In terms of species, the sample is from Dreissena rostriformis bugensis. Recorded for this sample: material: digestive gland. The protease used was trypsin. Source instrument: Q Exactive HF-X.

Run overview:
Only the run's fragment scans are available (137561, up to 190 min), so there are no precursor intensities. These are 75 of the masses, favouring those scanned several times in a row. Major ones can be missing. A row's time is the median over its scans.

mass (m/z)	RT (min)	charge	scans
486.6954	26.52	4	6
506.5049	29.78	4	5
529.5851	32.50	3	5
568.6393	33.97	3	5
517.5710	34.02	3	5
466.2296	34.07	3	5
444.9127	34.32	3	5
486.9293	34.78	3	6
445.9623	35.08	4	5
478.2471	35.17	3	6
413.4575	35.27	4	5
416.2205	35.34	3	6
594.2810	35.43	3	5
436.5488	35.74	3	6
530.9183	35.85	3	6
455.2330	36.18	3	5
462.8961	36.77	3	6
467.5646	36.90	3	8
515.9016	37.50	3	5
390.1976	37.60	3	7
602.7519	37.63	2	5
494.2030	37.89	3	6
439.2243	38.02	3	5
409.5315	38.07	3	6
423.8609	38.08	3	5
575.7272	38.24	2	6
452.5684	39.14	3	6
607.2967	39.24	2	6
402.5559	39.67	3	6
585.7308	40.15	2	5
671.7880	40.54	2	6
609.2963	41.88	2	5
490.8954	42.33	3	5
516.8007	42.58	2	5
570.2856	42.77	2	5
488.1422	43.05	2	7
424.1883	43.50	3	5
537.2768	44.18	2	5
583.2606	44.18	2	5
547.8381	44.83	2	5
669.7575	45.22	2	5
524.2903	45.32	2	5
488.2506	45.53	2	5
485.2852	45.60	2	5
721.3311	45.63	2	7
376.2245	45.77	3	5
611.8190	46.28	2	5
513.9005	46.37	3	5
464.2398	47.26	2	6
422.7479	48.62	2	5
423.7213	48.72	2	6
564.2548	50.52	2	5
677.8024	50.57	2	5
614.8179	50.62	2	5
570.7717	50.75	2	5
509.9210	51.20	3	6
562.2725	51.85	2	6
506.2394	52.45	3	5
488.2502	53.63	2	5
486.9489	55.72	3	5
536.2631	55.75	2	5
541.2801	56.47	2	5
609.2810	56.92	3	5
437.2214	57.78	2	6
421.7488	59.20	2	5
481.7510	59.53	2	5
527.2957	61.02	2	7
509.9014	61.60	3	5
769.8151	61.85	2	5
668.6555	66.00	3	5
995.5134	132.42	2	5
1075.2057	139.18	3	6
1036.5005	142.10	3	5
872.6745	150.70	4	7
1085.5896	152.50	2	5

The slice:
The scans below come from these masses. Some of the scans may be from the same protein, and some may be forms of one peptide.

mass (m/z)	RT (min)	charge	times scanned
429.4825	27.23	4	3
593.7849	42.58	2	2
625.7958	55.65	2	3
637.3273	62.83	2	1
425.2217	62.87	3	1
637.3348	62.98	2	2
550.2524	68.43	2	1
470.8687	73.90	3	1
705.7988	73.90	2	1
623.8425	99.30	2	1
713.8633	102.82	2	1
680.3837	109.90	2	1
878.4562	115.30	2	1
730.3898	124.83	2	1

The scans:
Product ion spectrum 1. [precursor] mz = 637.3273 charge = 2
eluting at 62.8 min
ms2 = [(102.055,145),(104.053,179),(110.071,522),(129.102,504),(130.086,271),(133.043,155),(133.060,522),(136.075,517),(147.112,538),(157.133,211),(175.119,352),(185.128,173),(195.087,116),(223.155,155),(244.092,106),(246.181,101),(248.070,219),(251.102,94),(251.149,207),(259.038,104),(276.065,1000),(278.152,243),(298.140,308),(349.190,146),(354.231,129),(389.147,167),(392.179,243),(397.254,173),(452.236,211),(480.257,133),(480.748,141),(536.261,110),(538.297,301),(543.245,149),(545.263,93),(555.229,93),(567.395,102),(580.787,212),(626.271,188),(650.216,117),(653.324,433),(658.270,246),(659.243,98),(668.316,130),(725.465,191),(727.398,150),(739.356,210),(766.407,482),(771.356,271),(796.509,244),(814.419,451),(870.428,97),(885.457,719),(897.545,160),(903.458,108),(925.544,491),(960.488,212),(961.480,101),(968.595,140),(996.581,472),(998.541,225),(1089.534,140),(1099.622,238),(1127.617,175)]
Labelled peaks:
  175.119 y(1)
  538.297 y(4)
  653.324 y(5)
  766.407 y(6)
  452.236 y(7)^2
  960.488 y(8)
  480.748 y(8)^2
  1089.534 y(9)
  580.787 y(10)^2
  185.128 b(2)
  885.457 y(7)-H2O
  536.261 y(9)-H2O^2
  157.133 a(2)
  392.179 int(IDY)
  102.055 immonium E
  110.071 immonium H
  136.075 immonium Y
Best hit: LAEGHIDYLSR - secure
Protein: F-box domain-containing protein (DPMN_134354, A0A9D4JDR7, Dreissena polymorpha)

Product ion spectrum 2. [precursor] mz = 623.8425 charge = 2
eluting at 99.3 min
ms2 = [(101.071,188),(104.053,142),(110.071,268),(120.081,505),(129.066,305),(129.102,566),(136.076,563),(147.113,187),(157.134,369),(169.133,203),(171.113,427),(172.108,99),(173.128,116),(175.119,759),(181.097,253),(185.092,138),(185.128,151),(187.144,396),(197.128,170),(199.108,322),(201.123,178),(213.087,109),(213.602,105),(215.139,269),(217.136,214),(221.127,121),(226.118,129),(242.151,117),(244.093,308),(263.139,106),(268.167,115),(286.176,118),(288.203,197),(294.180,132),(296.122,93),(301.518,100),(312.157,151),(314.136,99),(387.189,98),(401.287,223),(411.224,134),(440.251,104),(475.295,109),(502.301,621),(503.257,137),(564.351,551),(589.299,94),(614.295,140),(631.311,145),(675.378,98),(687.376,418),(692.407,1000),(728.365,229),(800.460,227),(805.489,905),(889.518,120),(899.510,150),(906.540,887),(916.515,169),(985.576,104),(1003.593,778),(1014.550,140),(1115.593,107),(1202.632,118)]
Labelled peaks:
  175.119 y(1)
  288.203 y(2)
  401.287 y(3)
  564.351 y(4)
  692.407 y(5)
  805.489 y(6)
  906.540 y(7)
  1003.593 y(8)
  502.301 y(8)^2
  129.066 b(2)
  244.093 b(3)
  675.378 y(5)-NH3
  889.518 y(7)-NH3
  985.576 y(8)-H2O
  101.071 a(2)
  171.113 int(PT-CO)
  181.097 int(PT-H2O)
  185.092 int(DP-CO)
  187.144 int(TL-CO)
  197.128 int(TL-H2O)
  199.108 int(PT)
  213.087 int(DP)
  215.139 int(TL)
  242.151 int(LQ)
  296.122 int(DPT-H2O)
  314.136 int(DPT)
  440.251 int(PTLQ)
  136.076 immonium Y
Best hit: AGDPTLQYLIR - secure
Protein: F-box domain-containing protein (DPMN_134354, A0A9D4JDR7, Dreissena polymorpha)

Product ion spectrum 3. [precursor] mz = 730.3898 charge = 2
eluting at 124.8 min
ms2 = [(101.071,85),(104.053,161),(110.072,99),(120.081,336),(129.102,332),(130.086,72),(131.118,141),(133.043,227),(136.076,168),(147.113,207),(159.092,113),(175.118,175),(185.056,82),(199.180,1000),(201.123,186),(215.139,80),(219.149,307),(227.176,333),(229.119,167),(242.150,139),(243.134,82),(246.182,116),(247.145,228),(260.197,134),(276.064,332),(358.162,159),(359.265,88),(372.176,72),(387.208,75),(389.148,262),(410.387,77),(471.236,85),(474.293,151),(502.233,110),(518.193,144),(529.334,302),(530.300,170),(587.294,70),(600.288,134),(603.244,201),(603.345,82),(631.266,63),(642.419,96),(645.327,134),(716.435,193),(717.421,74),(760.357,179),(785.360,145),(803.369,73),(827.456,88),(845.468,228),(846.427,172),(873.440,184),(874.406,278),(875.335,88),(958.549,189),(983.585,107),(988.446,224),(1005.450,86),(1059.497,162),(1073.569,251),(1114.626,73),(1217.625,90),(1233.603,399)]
Labelled peaks:
  147.113 y(1)
  246.182 y(2)
  359.265 y(3)
  474.293 y(4)
  845.468 y(7)
  958.549 y(8)
  1073.569 y(9)
  1233.603 y(10)
  227.176 b(2)
  387.208 b(3)
  502.233 b(4)
  129.102 y(1)-H2O
  130.086 y(1)-NH3
  827.456 y(7)-H2O
  199.180 a(2)
  358.162 int(DLE)
  372.176 int(ELE)
  389.148 int(IC[Carbamidomethyl]D)
  518.193 int(C[Carbamidomethyl]DLE)
  133.043 immonium C(cam)
Best hit: IIC[Carbamidomethyl]DLELEDLVK - secure
Protein: F-box domain-containing protein (DPMN_134354, A0A9D4JDR7, Dreissena polymorpha)

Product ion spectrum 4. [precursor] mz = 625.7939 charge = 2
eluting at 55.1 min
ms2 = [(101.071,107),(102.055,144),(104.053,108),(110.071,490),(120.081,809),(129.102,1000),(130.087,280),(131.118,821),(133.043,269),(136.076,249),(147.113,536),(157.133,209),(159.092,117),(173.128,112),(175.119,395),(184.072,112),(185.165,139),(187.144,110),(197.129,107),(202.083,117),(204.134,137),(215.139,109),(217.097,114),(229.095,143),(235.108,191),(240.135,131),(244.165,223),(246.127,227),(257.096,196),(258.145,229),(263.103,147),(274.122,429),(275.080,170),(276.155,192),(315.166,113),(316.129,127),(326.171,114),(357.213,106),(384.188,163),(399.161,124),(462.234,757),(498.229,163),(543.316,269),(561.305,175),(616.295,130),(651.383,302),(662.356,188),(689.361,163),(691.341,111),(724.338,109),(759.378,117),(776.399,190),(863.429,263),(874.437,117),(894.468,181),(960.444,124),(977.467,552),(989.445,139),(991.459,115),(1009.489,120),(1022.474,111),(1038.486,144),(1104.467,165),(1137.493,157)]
Labelled peaks:
  147.113 y(1)
  276.155 y(2)
  462.234 y(3)
  561.305 y(4)
  662.356 y(5)
  776.399 y(6)
  863.429 y(7)
  977.467 y(8)
  1137.493 y(9)
  274.122 b(2)
  1104.467 b(9)
  129.102 y(1)-H2O
  130.087 y(1)-NH3
  258.145 y(2)-H2O
  759.378 y(6)-NH3
  960.444 y(8)-NH3
  246.127 a(2)
  315.166 int(NTV)
  102.055 immonium E
  133.043 immonium C(cam)
  159.092 immonium W
Best hit: LC[Carbamidomethyl]NSNTVWEK - secure
Protein: F-box domain-containing protein (DPMN_134354, A0A9D4JDR7, Dreissena polymorpha)

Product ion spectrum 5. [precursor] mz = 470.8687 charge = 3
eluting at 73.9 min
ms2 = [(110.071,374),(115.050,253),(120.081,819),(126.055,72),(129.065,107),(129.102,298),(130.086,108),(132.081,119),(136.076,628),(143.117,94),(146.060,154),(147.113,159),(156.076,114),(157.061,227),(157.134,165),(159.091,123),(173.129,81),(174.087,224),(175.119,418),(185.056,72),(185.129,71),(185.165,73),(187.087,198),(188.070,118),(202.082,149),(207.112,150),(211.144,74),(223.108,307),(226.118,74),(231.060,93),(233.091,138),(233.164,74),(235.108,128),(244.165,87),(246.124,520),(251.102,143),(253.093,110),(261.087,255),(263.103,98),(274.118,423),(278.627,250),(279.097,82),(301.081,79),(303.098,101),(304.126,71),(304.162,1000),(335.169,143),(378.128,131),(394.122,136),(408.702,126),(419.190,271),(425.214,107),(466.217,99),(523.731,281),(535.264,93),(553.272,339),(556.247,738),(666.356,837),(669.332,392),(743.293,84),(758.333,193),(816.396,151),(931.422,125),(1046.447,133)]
Labelled peaks:
  175.119 y(1)
  304.162 y(2)
  419.190 y(3)
  556.247 y(4)
  278.627 y(4)^2
  669.332 y(5)
  335.169 y(5)^2
  816.396 y(6)
  408.702 y(6)^2
  931.422 y(7)
  466.217 y(7)^2
  1046.447 y(8)
  523.731 y(8)^2
  202.082 b(2)
  185.056 b(2)-NH3
  174.087 a(2)
  223.108 int(SY-CO)
  231.060 int(DD)
  233.091 int(SY-H2O)
  235.108 int(DF-CO)
  251.102 int(SY)
  253.093 int(HD)
  263.103 int(DF)
  279.097 int(YD)
  378.128 int(DDF)
  394.122 int(YDD)
  110.071 immonium H
  120.081 immonium F
  136.076 immonium Y
Best hit: NSYDDFLHDER - secure
Protein: F-box domain-containing protein (DPMN_134354, A0A9D4JDR7, Dreissena polymorpha)

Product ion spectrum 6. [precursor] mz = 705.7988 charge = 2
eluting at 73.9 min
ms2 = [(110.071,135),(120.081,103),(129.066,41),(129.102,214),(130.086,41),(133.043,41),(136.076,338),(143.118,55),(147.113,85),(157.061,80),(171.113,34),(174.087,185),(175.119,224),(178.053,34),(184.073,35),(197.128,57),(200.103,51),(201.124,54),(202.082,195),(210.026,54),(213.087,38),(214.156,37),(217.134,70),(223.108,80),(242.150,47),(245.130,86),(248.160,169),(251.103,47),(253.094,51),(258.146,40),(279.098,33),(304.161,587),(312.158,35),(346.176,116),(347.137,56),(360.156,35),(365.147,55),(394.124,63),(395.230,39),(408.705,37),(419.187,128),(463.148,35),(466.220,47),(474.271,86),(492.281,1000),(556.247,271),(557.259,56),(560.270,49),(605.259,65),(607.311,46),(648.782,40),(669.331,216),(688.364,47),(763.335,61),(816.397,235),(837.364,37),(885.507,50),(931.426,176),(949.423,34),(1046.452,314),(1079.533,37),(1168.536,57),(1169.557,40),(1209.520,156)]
The same neutral mass as scan 5, at another charge and at about the same time. Recurring here: that scan's y(3), y(4), y(5), y(6), y(6)^2, y(7), y(7)^2 and y(8).
Labelled peaks:
  175.119 y(1)
  304.161 y(2)
  419.187 y(3)
  556.247 y(4)
  669.331 y(5)
  816.397 y(6)
  408.705 y(6)^2
  931.426 y(7)
  466.220 y(7)^2
  1046.452 y(8)
  1209.520 y(9)
  605.259 y(9)^2
  648.782 y(10)^2
  202.082 b(2)
  365.147 b(3)
  184.073 b(2)-H2O
  347.137 b(3)-H2O
  463.148 b(4)-NH3
  174.087 a(2)
  223.108 int(SY-CO)
  251.103 int(SY)
  253.094 int(HD)
  279.098 int(YD)
  394.124 int(YDD)
  110.071 immonium H
  120.081 immonium F
  136.076 immonium Y
Best hit: NSYDDFLHDER - secure
Protein: F-box domain-containing protein (DPMN_134354, A0A9D4JDR7, Dreissena polymorpha)

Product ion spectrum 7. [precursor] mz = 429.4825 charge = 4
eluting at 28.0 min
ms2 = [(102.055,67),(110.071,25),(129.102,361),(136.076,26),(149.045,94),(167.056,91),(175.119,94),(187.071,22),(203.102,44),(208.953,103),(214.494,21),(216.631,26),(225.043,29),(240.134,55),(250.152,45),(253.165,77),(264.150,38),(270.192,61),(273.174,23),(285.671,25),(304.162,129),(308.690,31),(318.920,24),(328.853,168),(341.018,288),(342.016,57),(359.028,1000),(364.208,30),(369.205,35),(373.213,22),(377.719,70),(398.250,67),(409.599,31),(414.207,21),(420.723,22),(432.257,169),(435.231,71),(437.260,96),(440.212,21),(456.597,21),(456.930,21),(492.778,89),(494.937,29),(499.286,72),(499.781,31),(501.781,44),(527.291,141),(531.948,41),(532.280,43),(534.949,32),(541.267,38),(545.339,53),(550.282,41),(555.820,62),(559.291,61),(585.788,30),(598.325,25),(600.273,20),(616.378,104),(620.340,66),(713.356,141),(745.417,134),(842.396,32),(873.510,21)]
Labelled peaks: no ion series assigned
Best hit: unidentified

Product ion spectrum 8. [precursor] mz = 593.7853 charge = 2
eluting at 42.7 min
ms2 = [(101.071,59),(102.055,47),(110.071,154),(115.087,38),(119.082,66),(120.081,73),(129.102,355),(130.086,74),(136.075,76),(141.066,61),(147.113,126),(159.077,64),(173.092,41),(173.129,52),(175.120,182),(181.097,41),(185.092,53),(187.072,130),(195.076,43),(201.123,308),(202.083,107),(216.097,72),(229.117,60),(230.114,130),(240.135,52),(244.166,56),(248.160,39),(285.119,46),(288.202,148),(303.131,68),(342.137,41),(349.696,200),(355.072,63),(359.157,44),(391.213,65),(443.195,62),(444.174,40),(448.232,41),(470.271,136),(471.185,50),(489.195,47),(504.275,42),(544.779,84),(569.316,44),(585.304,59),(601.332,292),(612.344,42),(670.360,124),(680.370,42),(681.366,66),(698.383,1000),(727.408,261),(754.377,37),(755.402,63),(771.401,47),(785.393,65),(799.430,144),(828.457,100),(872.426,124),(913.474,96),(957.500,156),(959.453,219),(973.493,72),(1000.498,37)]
Labelled peaks:
  175.120 y(1)
  288.202 y(2)
  504.275 y(4)
  601.332 y(5)
  698.383 y(6)
  349.696 y(6)^2
  799.430 y(7)
  913.474 y(8)
  1000.498 y(9)
  187.072 b(2)
  489.195 b(5)
  680.370 y(6)-H2O
  391.213 y(7)-H2O^2
  448.232 y(8)-H2O^2
  471.185 b(5)-H2O
  159.077 a(2)
  285.119 int(SNT-H2O)
  303.131 int(SNT)
  102.055 immonium E
Best hit: ADSNTPPSELR - secure
Protein: F-box domain-containing protein (DPMN_134354, A0A9D4JDR7, Dreissena polymorpha)
Probable second peptide in the scan: DISSDTSGHLR, 2+, precursor 594.29. Ions: b(2) 229.117, y(5) 569.316, y(6) 670.360, y(7) 785.393, y(8) 872.426, y(9) 959.453

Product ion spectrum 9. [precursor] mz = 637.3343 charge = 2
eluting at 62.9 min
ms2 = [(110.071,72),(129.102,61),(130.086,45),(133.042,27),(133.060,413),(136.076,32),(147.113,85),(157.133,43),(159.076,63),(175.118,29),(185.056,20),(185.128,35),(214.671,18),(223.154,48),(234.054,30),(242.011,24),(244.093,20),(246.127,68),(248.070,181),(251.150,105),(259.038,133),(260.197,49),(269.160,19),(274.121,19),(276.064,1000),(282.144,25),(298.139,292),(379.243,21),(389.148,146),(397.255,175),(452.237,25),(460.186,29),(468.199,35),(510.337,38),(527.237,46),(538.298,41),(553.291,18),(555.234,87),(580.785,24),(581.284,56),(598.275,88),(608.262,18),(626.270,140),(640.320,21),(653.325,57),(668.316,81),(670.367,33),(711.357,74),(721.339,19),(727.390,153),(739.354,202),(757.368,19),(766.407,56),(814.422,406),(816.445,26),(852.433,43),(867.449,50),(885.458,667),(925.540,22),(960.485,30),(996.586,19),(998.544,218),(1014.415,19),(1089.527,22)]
Same precursor as scan 1 and at about the same time. Shared peaks include that scan's y(1), y(4), y(5), y(6), y(7)^2, y(8), y(9) and y(10)^2.
Labelled peaks:
  175.118 y(1)
  538.298 y(4)
  653.325 y(5)
  766.407 y(6)
  452.237 y(7)^2
  960.485 y(8)
  1089.527 y(9)
  580.785 y(10)^2
  185.128 b(2)
  885.458 y(7)-H2O
  157.133 a(2)
  110.071 immonium H
  136.076 immonium Y
Best hit: LAEGHIDYLSR - probable
Protein: F-box domain-containing protein (DPMN_134354, A0A9D4JDR7, Dreissena polymorpha)

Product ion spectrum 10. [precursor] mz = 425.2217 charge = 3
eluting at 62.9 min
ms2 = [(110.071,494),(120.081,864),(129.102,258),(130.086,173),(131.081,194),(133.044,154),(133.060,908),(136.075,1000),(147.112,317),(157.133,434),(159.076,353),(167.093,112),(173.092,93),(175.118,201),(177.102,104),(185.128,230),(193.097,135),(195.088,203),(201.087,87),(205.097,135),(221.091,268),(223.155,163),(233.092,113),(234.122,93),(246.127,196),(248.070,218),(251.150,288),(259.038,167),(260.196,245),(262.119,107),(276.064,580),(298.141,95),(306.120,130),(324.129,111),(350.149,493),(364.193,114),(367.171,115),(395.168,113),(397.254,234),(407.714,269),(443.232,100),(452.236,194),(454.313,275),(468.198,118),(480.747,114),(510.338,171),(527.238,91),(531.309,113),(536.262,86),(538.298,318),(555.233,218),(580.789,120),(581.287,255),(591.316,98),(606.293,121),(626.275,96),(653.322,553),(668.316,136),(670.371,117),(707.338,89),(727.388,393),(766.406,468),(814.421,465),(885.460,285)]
The same neutral mass as scan 1, in a different charge state and at about the same time. The peaks in common include scan 1's b(2), y(1), y(4), y(5), y(6), y(7)^2, y(8)^2 and y(10)^2.
Labelled peaks:
  175.118 y(1)
  538.298 y(4)
  653.322 y(5)
  766.406 y(6)
  452.236 y(7)^2
  480.747 y(8)^2
  580.789 y(10)^2
  185.128 b(2)
  885.460 y(7)-H2O
  443.232 y(7)-H2O^2
  536.262 y(9)-H2O^2
  157.133 a(2)
  306.120 int(EGH-H2O)
  324.129 int(EGH)
  395.168 int(AEGH)
  110.071 immonium H
  136.075 immonium Y
Best hit: LAEGHIDYLSR - secure
Protein: F-box domain-containing protein (DPMN_134354, A0A9D4JDR7, Dreissena polymorpha)

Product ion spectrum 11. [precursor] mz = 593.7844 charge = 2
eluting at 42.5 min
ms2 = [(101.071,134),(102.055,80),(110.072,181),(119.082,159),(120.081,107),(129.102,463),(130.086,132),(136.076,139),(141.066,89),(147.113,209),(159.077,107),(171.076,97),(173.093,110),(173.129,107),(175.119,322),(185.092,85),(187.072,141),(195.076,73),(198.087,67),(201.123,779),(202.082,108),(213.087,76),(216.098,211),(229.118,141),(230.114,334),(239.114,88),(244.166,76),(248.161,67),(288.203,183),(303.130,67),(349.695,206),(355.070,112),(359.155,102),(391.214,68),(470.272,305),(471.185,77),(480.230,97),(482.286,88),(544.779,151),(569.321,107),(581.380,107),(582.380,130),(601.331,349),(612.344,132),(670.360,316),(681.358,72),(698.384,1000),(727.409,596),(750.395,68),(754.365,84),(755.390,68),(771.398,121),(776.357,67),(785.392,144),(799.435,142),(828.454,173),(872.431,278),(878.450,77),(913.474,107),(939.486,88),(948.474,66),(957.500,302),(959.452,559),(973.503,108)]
The same precursor as scan 8 and at about the same time. The peaks in common include that scan's b(2), y(1), y(2), y(5), y(6), y(6)^2, y(7) and y(8).
Labelled peaks:
  175.119 y(1)
  288.203 y(2)
  601.331 y(5)
  698.384 y(6)
  349.695 y(6)^2
  799.435 y(7)
  913.474 y(8)
  187.072 b(2)
  681.358 y(6)-NH3
  391.214 y(7)-H2O^2
  471.185 b(5)-H2O
  159.077 a(2)
  303.130 int(SNT)
  102.055 immonium E
Best hit: ADSNTPPSELR - probable
Protein: F-box domain-containing protein (DPMN_134354, A0A9D4JDR7, Dreissena polymorpha)
Probable second peptide in the scan: DISSDTSGHLR, 2+, precursor 594.29. Ions: b(2) 229.118, y(4) 482.286, y(6) 670.360, y(7) 785.392, y(9) 959.452

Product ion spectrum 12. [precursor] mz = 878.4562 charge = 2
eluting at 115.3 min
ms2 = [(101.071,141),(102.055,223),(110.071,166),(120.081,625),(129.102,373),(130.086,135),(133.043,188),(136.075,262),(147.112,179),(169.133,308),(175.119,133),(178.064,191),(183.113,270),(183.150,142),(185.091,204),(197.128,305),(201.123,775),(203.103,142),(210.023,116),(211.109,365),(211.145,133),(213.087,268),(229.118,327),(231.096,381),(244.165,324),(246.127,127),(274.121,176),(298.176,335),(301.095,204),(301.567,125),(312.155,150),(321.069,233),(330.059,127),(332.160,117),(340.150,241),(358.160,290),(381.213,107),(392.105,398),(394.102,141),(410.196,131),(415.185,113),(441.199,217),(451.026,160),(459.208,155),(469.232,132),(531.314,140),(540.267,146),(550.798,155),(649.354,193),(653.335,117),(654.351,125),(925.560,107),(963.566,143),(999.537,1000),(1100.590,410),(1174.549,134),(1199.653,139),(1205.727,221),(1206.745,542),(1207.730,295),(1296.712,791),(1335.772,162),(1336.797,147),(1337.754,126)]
Labelled peaks:
  147.112 y(1)
  531.314 y(5)
  999.537 y(9)
  1100.590 y(10)
  550.798 y(10)^2
  1199.653 y(11)
  1296.712 y(12)
  229.118 b(2)
  358.160 b(3)
  459.208 b(4)
  129.102 y(1)-H2O
  130.086 y(1)-NH3
  211.109 b(2)-H2O
  340.150 b(3)-H2O
  441.199 b(4)-H2O
  102.055 a(1)
  201.123 a(2)
  298.176 int(TPV)
  469.232 int(PELE)
  540.267 int(PELEA)
Best hit: EVETPVTPELEALAEK selected as M+1 - secure
Protein: F-box domain-containing protein (DPMN_134354, A0A9D4JDR7, Dreissena polymorpha)

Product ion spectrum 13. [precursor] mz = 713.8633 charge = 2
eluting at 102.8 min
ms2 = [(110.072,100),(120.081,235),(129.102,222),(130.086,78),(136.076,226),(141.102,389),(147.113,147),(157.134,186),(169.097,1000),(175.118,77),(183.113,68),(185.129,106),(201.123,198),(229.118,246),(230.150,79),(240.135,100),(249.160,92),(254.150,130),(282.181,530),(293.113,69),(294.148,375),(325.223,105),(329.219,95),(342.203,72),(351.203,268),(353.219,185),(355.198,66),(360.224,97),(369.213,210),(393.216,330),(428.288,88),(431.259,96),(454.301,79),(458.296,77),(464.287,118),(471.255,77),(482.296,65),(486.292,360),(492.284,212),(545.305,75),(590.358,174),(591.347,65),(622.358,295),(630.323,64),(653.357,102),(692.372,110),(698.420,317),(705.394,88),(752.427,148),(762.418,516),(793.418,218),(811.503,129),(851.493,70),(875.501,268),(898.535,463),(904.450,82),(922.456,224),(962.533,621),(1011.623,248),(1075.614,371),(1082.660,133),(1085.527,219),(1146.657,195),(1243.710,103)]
Labelled peaks: no ion series assigned
Best hit: unknown

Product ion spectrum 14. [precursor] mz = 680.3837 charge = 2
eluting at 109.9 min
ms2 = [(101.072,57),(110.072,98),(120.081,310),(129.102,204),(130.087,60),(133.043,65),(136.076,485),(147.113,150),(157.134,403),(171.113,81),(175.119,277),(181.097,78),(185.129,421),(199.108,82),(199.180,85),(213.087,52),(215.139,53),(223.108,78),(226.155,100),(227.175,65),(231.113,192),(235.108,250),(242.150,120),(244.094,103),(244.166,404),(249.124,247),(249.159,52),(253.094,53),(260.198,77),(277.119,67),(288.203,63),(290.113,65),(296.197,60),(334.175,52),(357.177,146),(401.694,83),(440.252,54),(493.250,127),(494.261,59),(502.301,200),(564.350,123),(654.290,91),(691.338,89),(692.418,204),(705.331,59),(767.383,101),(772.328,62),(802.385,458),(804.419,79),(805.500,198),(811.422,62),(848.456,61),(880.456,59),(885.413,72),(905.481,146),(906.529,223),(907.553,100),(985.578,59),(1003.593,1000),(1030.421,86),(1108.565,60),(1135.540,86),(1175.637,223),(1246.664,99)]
Compared with scan 2, this peptide measures about 113.08 Da heavier. Shared peaks include scan 2's y(1), y(2), y(4), y(6), y(8) and y(8)^2. Shifted by that mass: that scan's b(2) to 242.150 (b(3) here), b(3) to 357.177 (b(4) here).
Labelled peaks:
  175.119 y(1)
  288.203 y(2)
  564.350 y(4)
  805.500 y(6)
  1003.593 y(8)
  502.301 y(8)^2
  1175.637 y(10)
  185.129 b(2)
  242.150 b(3)
  357.177 b(4)
  985.578 y(8)-H2O
  157.134 a(2)
  171.113 int(PT-CO)
  181.097 int(PT-H2O)
  199.108 int(PT)
  199.180 int(LI-CO)
  213.087 int(DP)
  215.139 int(TL)
  227.175 int(LI)
  244.094 int(AGD)
  440.252 int(PTLQ)
  101.072 immonium Q
  136.076 immonium Y
Best hit: LAGDPTLQYLIR - secure
Protein: F-box domain-containing protein (DPMN_134354, A0A9D4JDR7, Dreissena polymorpha)

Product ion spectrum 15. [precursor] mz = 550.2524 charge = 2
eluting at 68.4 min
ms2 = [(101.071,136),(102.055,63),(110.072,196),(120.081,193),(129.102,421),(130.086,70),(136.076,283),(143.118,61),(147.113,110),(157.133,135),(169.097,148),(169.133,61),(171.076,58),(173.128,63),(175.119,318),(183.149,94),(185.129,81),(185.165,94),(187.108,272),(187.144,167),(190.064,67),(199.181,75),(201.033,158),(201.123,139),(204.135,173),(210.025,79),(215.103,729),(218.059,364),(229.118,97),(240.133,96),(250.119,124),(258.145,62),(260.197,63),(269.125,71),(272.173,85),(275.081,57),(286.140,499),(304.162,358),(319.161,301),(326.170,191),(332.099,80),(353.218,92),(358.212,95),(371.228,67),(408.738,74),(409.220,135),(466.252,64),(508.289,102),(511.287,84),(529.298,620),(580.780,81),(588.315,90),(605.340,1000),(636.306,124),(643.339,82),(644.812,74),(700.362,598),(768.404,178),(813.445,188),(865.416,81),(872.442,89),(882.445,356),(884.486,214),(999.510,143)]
Labelled peaks:
  175.119 y(1)
  409.220 y(3)
  508.289 y(4)
  605.340 y(5)
  768.404 y(6)
  882.445 y(7)
  218.059 b(2)
  332.099 b(3)
  588.315 y(5)-NH3
  865.416 y(7)-NH3
  190.064 a(2)
  120.081 immonium F
  136.076 immonium Y
Best hit: GC[Carbamidomethyl]NYPVSFR - secure
Protein: KY-like immunoglobulin-like domain-containing protein (DPMN_098175, A0A9D4LBM9, Dreissena polymorpha)

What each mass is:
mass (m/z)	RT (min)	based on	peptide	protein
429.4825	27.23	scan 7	no label	-
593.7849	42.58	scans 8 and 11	ADSNTPPSELR	F-box domain-containing protein (A0A9D4JDR7)
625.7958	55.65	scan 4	LC[Carbamidomethyl]NSNTVWEK	F-box domain-containing protein (A0A9D4JDR7)
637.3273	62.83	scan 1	LAEGHIDYLSR	F-box domain-containing protein (A0A9D4JDR7)
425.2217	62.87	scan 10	LAEGHIDYLSR	F-box domain-containing protein (A0A9D4JDR7)
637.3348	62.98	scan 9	LAEGHIDYLSR	F-box domain-containing protein (A0A9D4JDR7)
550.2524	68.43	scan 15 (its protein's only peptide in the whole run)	GC[Carbamidomethyl]NYPVSFR	KY-like immunoglobulin-like domain-containing protein (A0A9D4LBM9) (rests on one peptide)
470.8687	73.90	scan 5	NSYDDFLHDER	F-box domain-containing protein (A0A9D4JDR7)
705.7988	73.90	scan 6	NSYDDFLHDER	F-box domain-containing protein (A0A9D4JDR7)
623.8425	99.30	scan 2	AGDPTLQYLIR	F-box domain-containing protein (A0A9D4JDR7)
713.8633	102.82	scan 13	no label	-
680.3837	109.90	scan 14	LAGDPTLQYLIR	F-box domain-containing protein (A0A9D4JDR7)
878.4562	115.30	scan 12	EVETPVTPELEALAEK selected as M+1	F-box domain-containing protein (A0A9D4JDR7)
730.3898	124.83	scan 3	IIC[Carbamidomethyl]DLELEDLVK	F-box domain-containing protein (A0A9D4JDR7)

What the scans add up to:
- Scans 1, 2, 3, 4, 5, 6, 8, 9, 10, 11, 12 and 14: 8 peptides of F-box domain-containing protein (DPMN_134354, A0A9D4JDR7, Dreissena polymorpha). These scans cover residues 51-72, 80-102, 111-122, 133-142 and 147-162 of its 203 residues.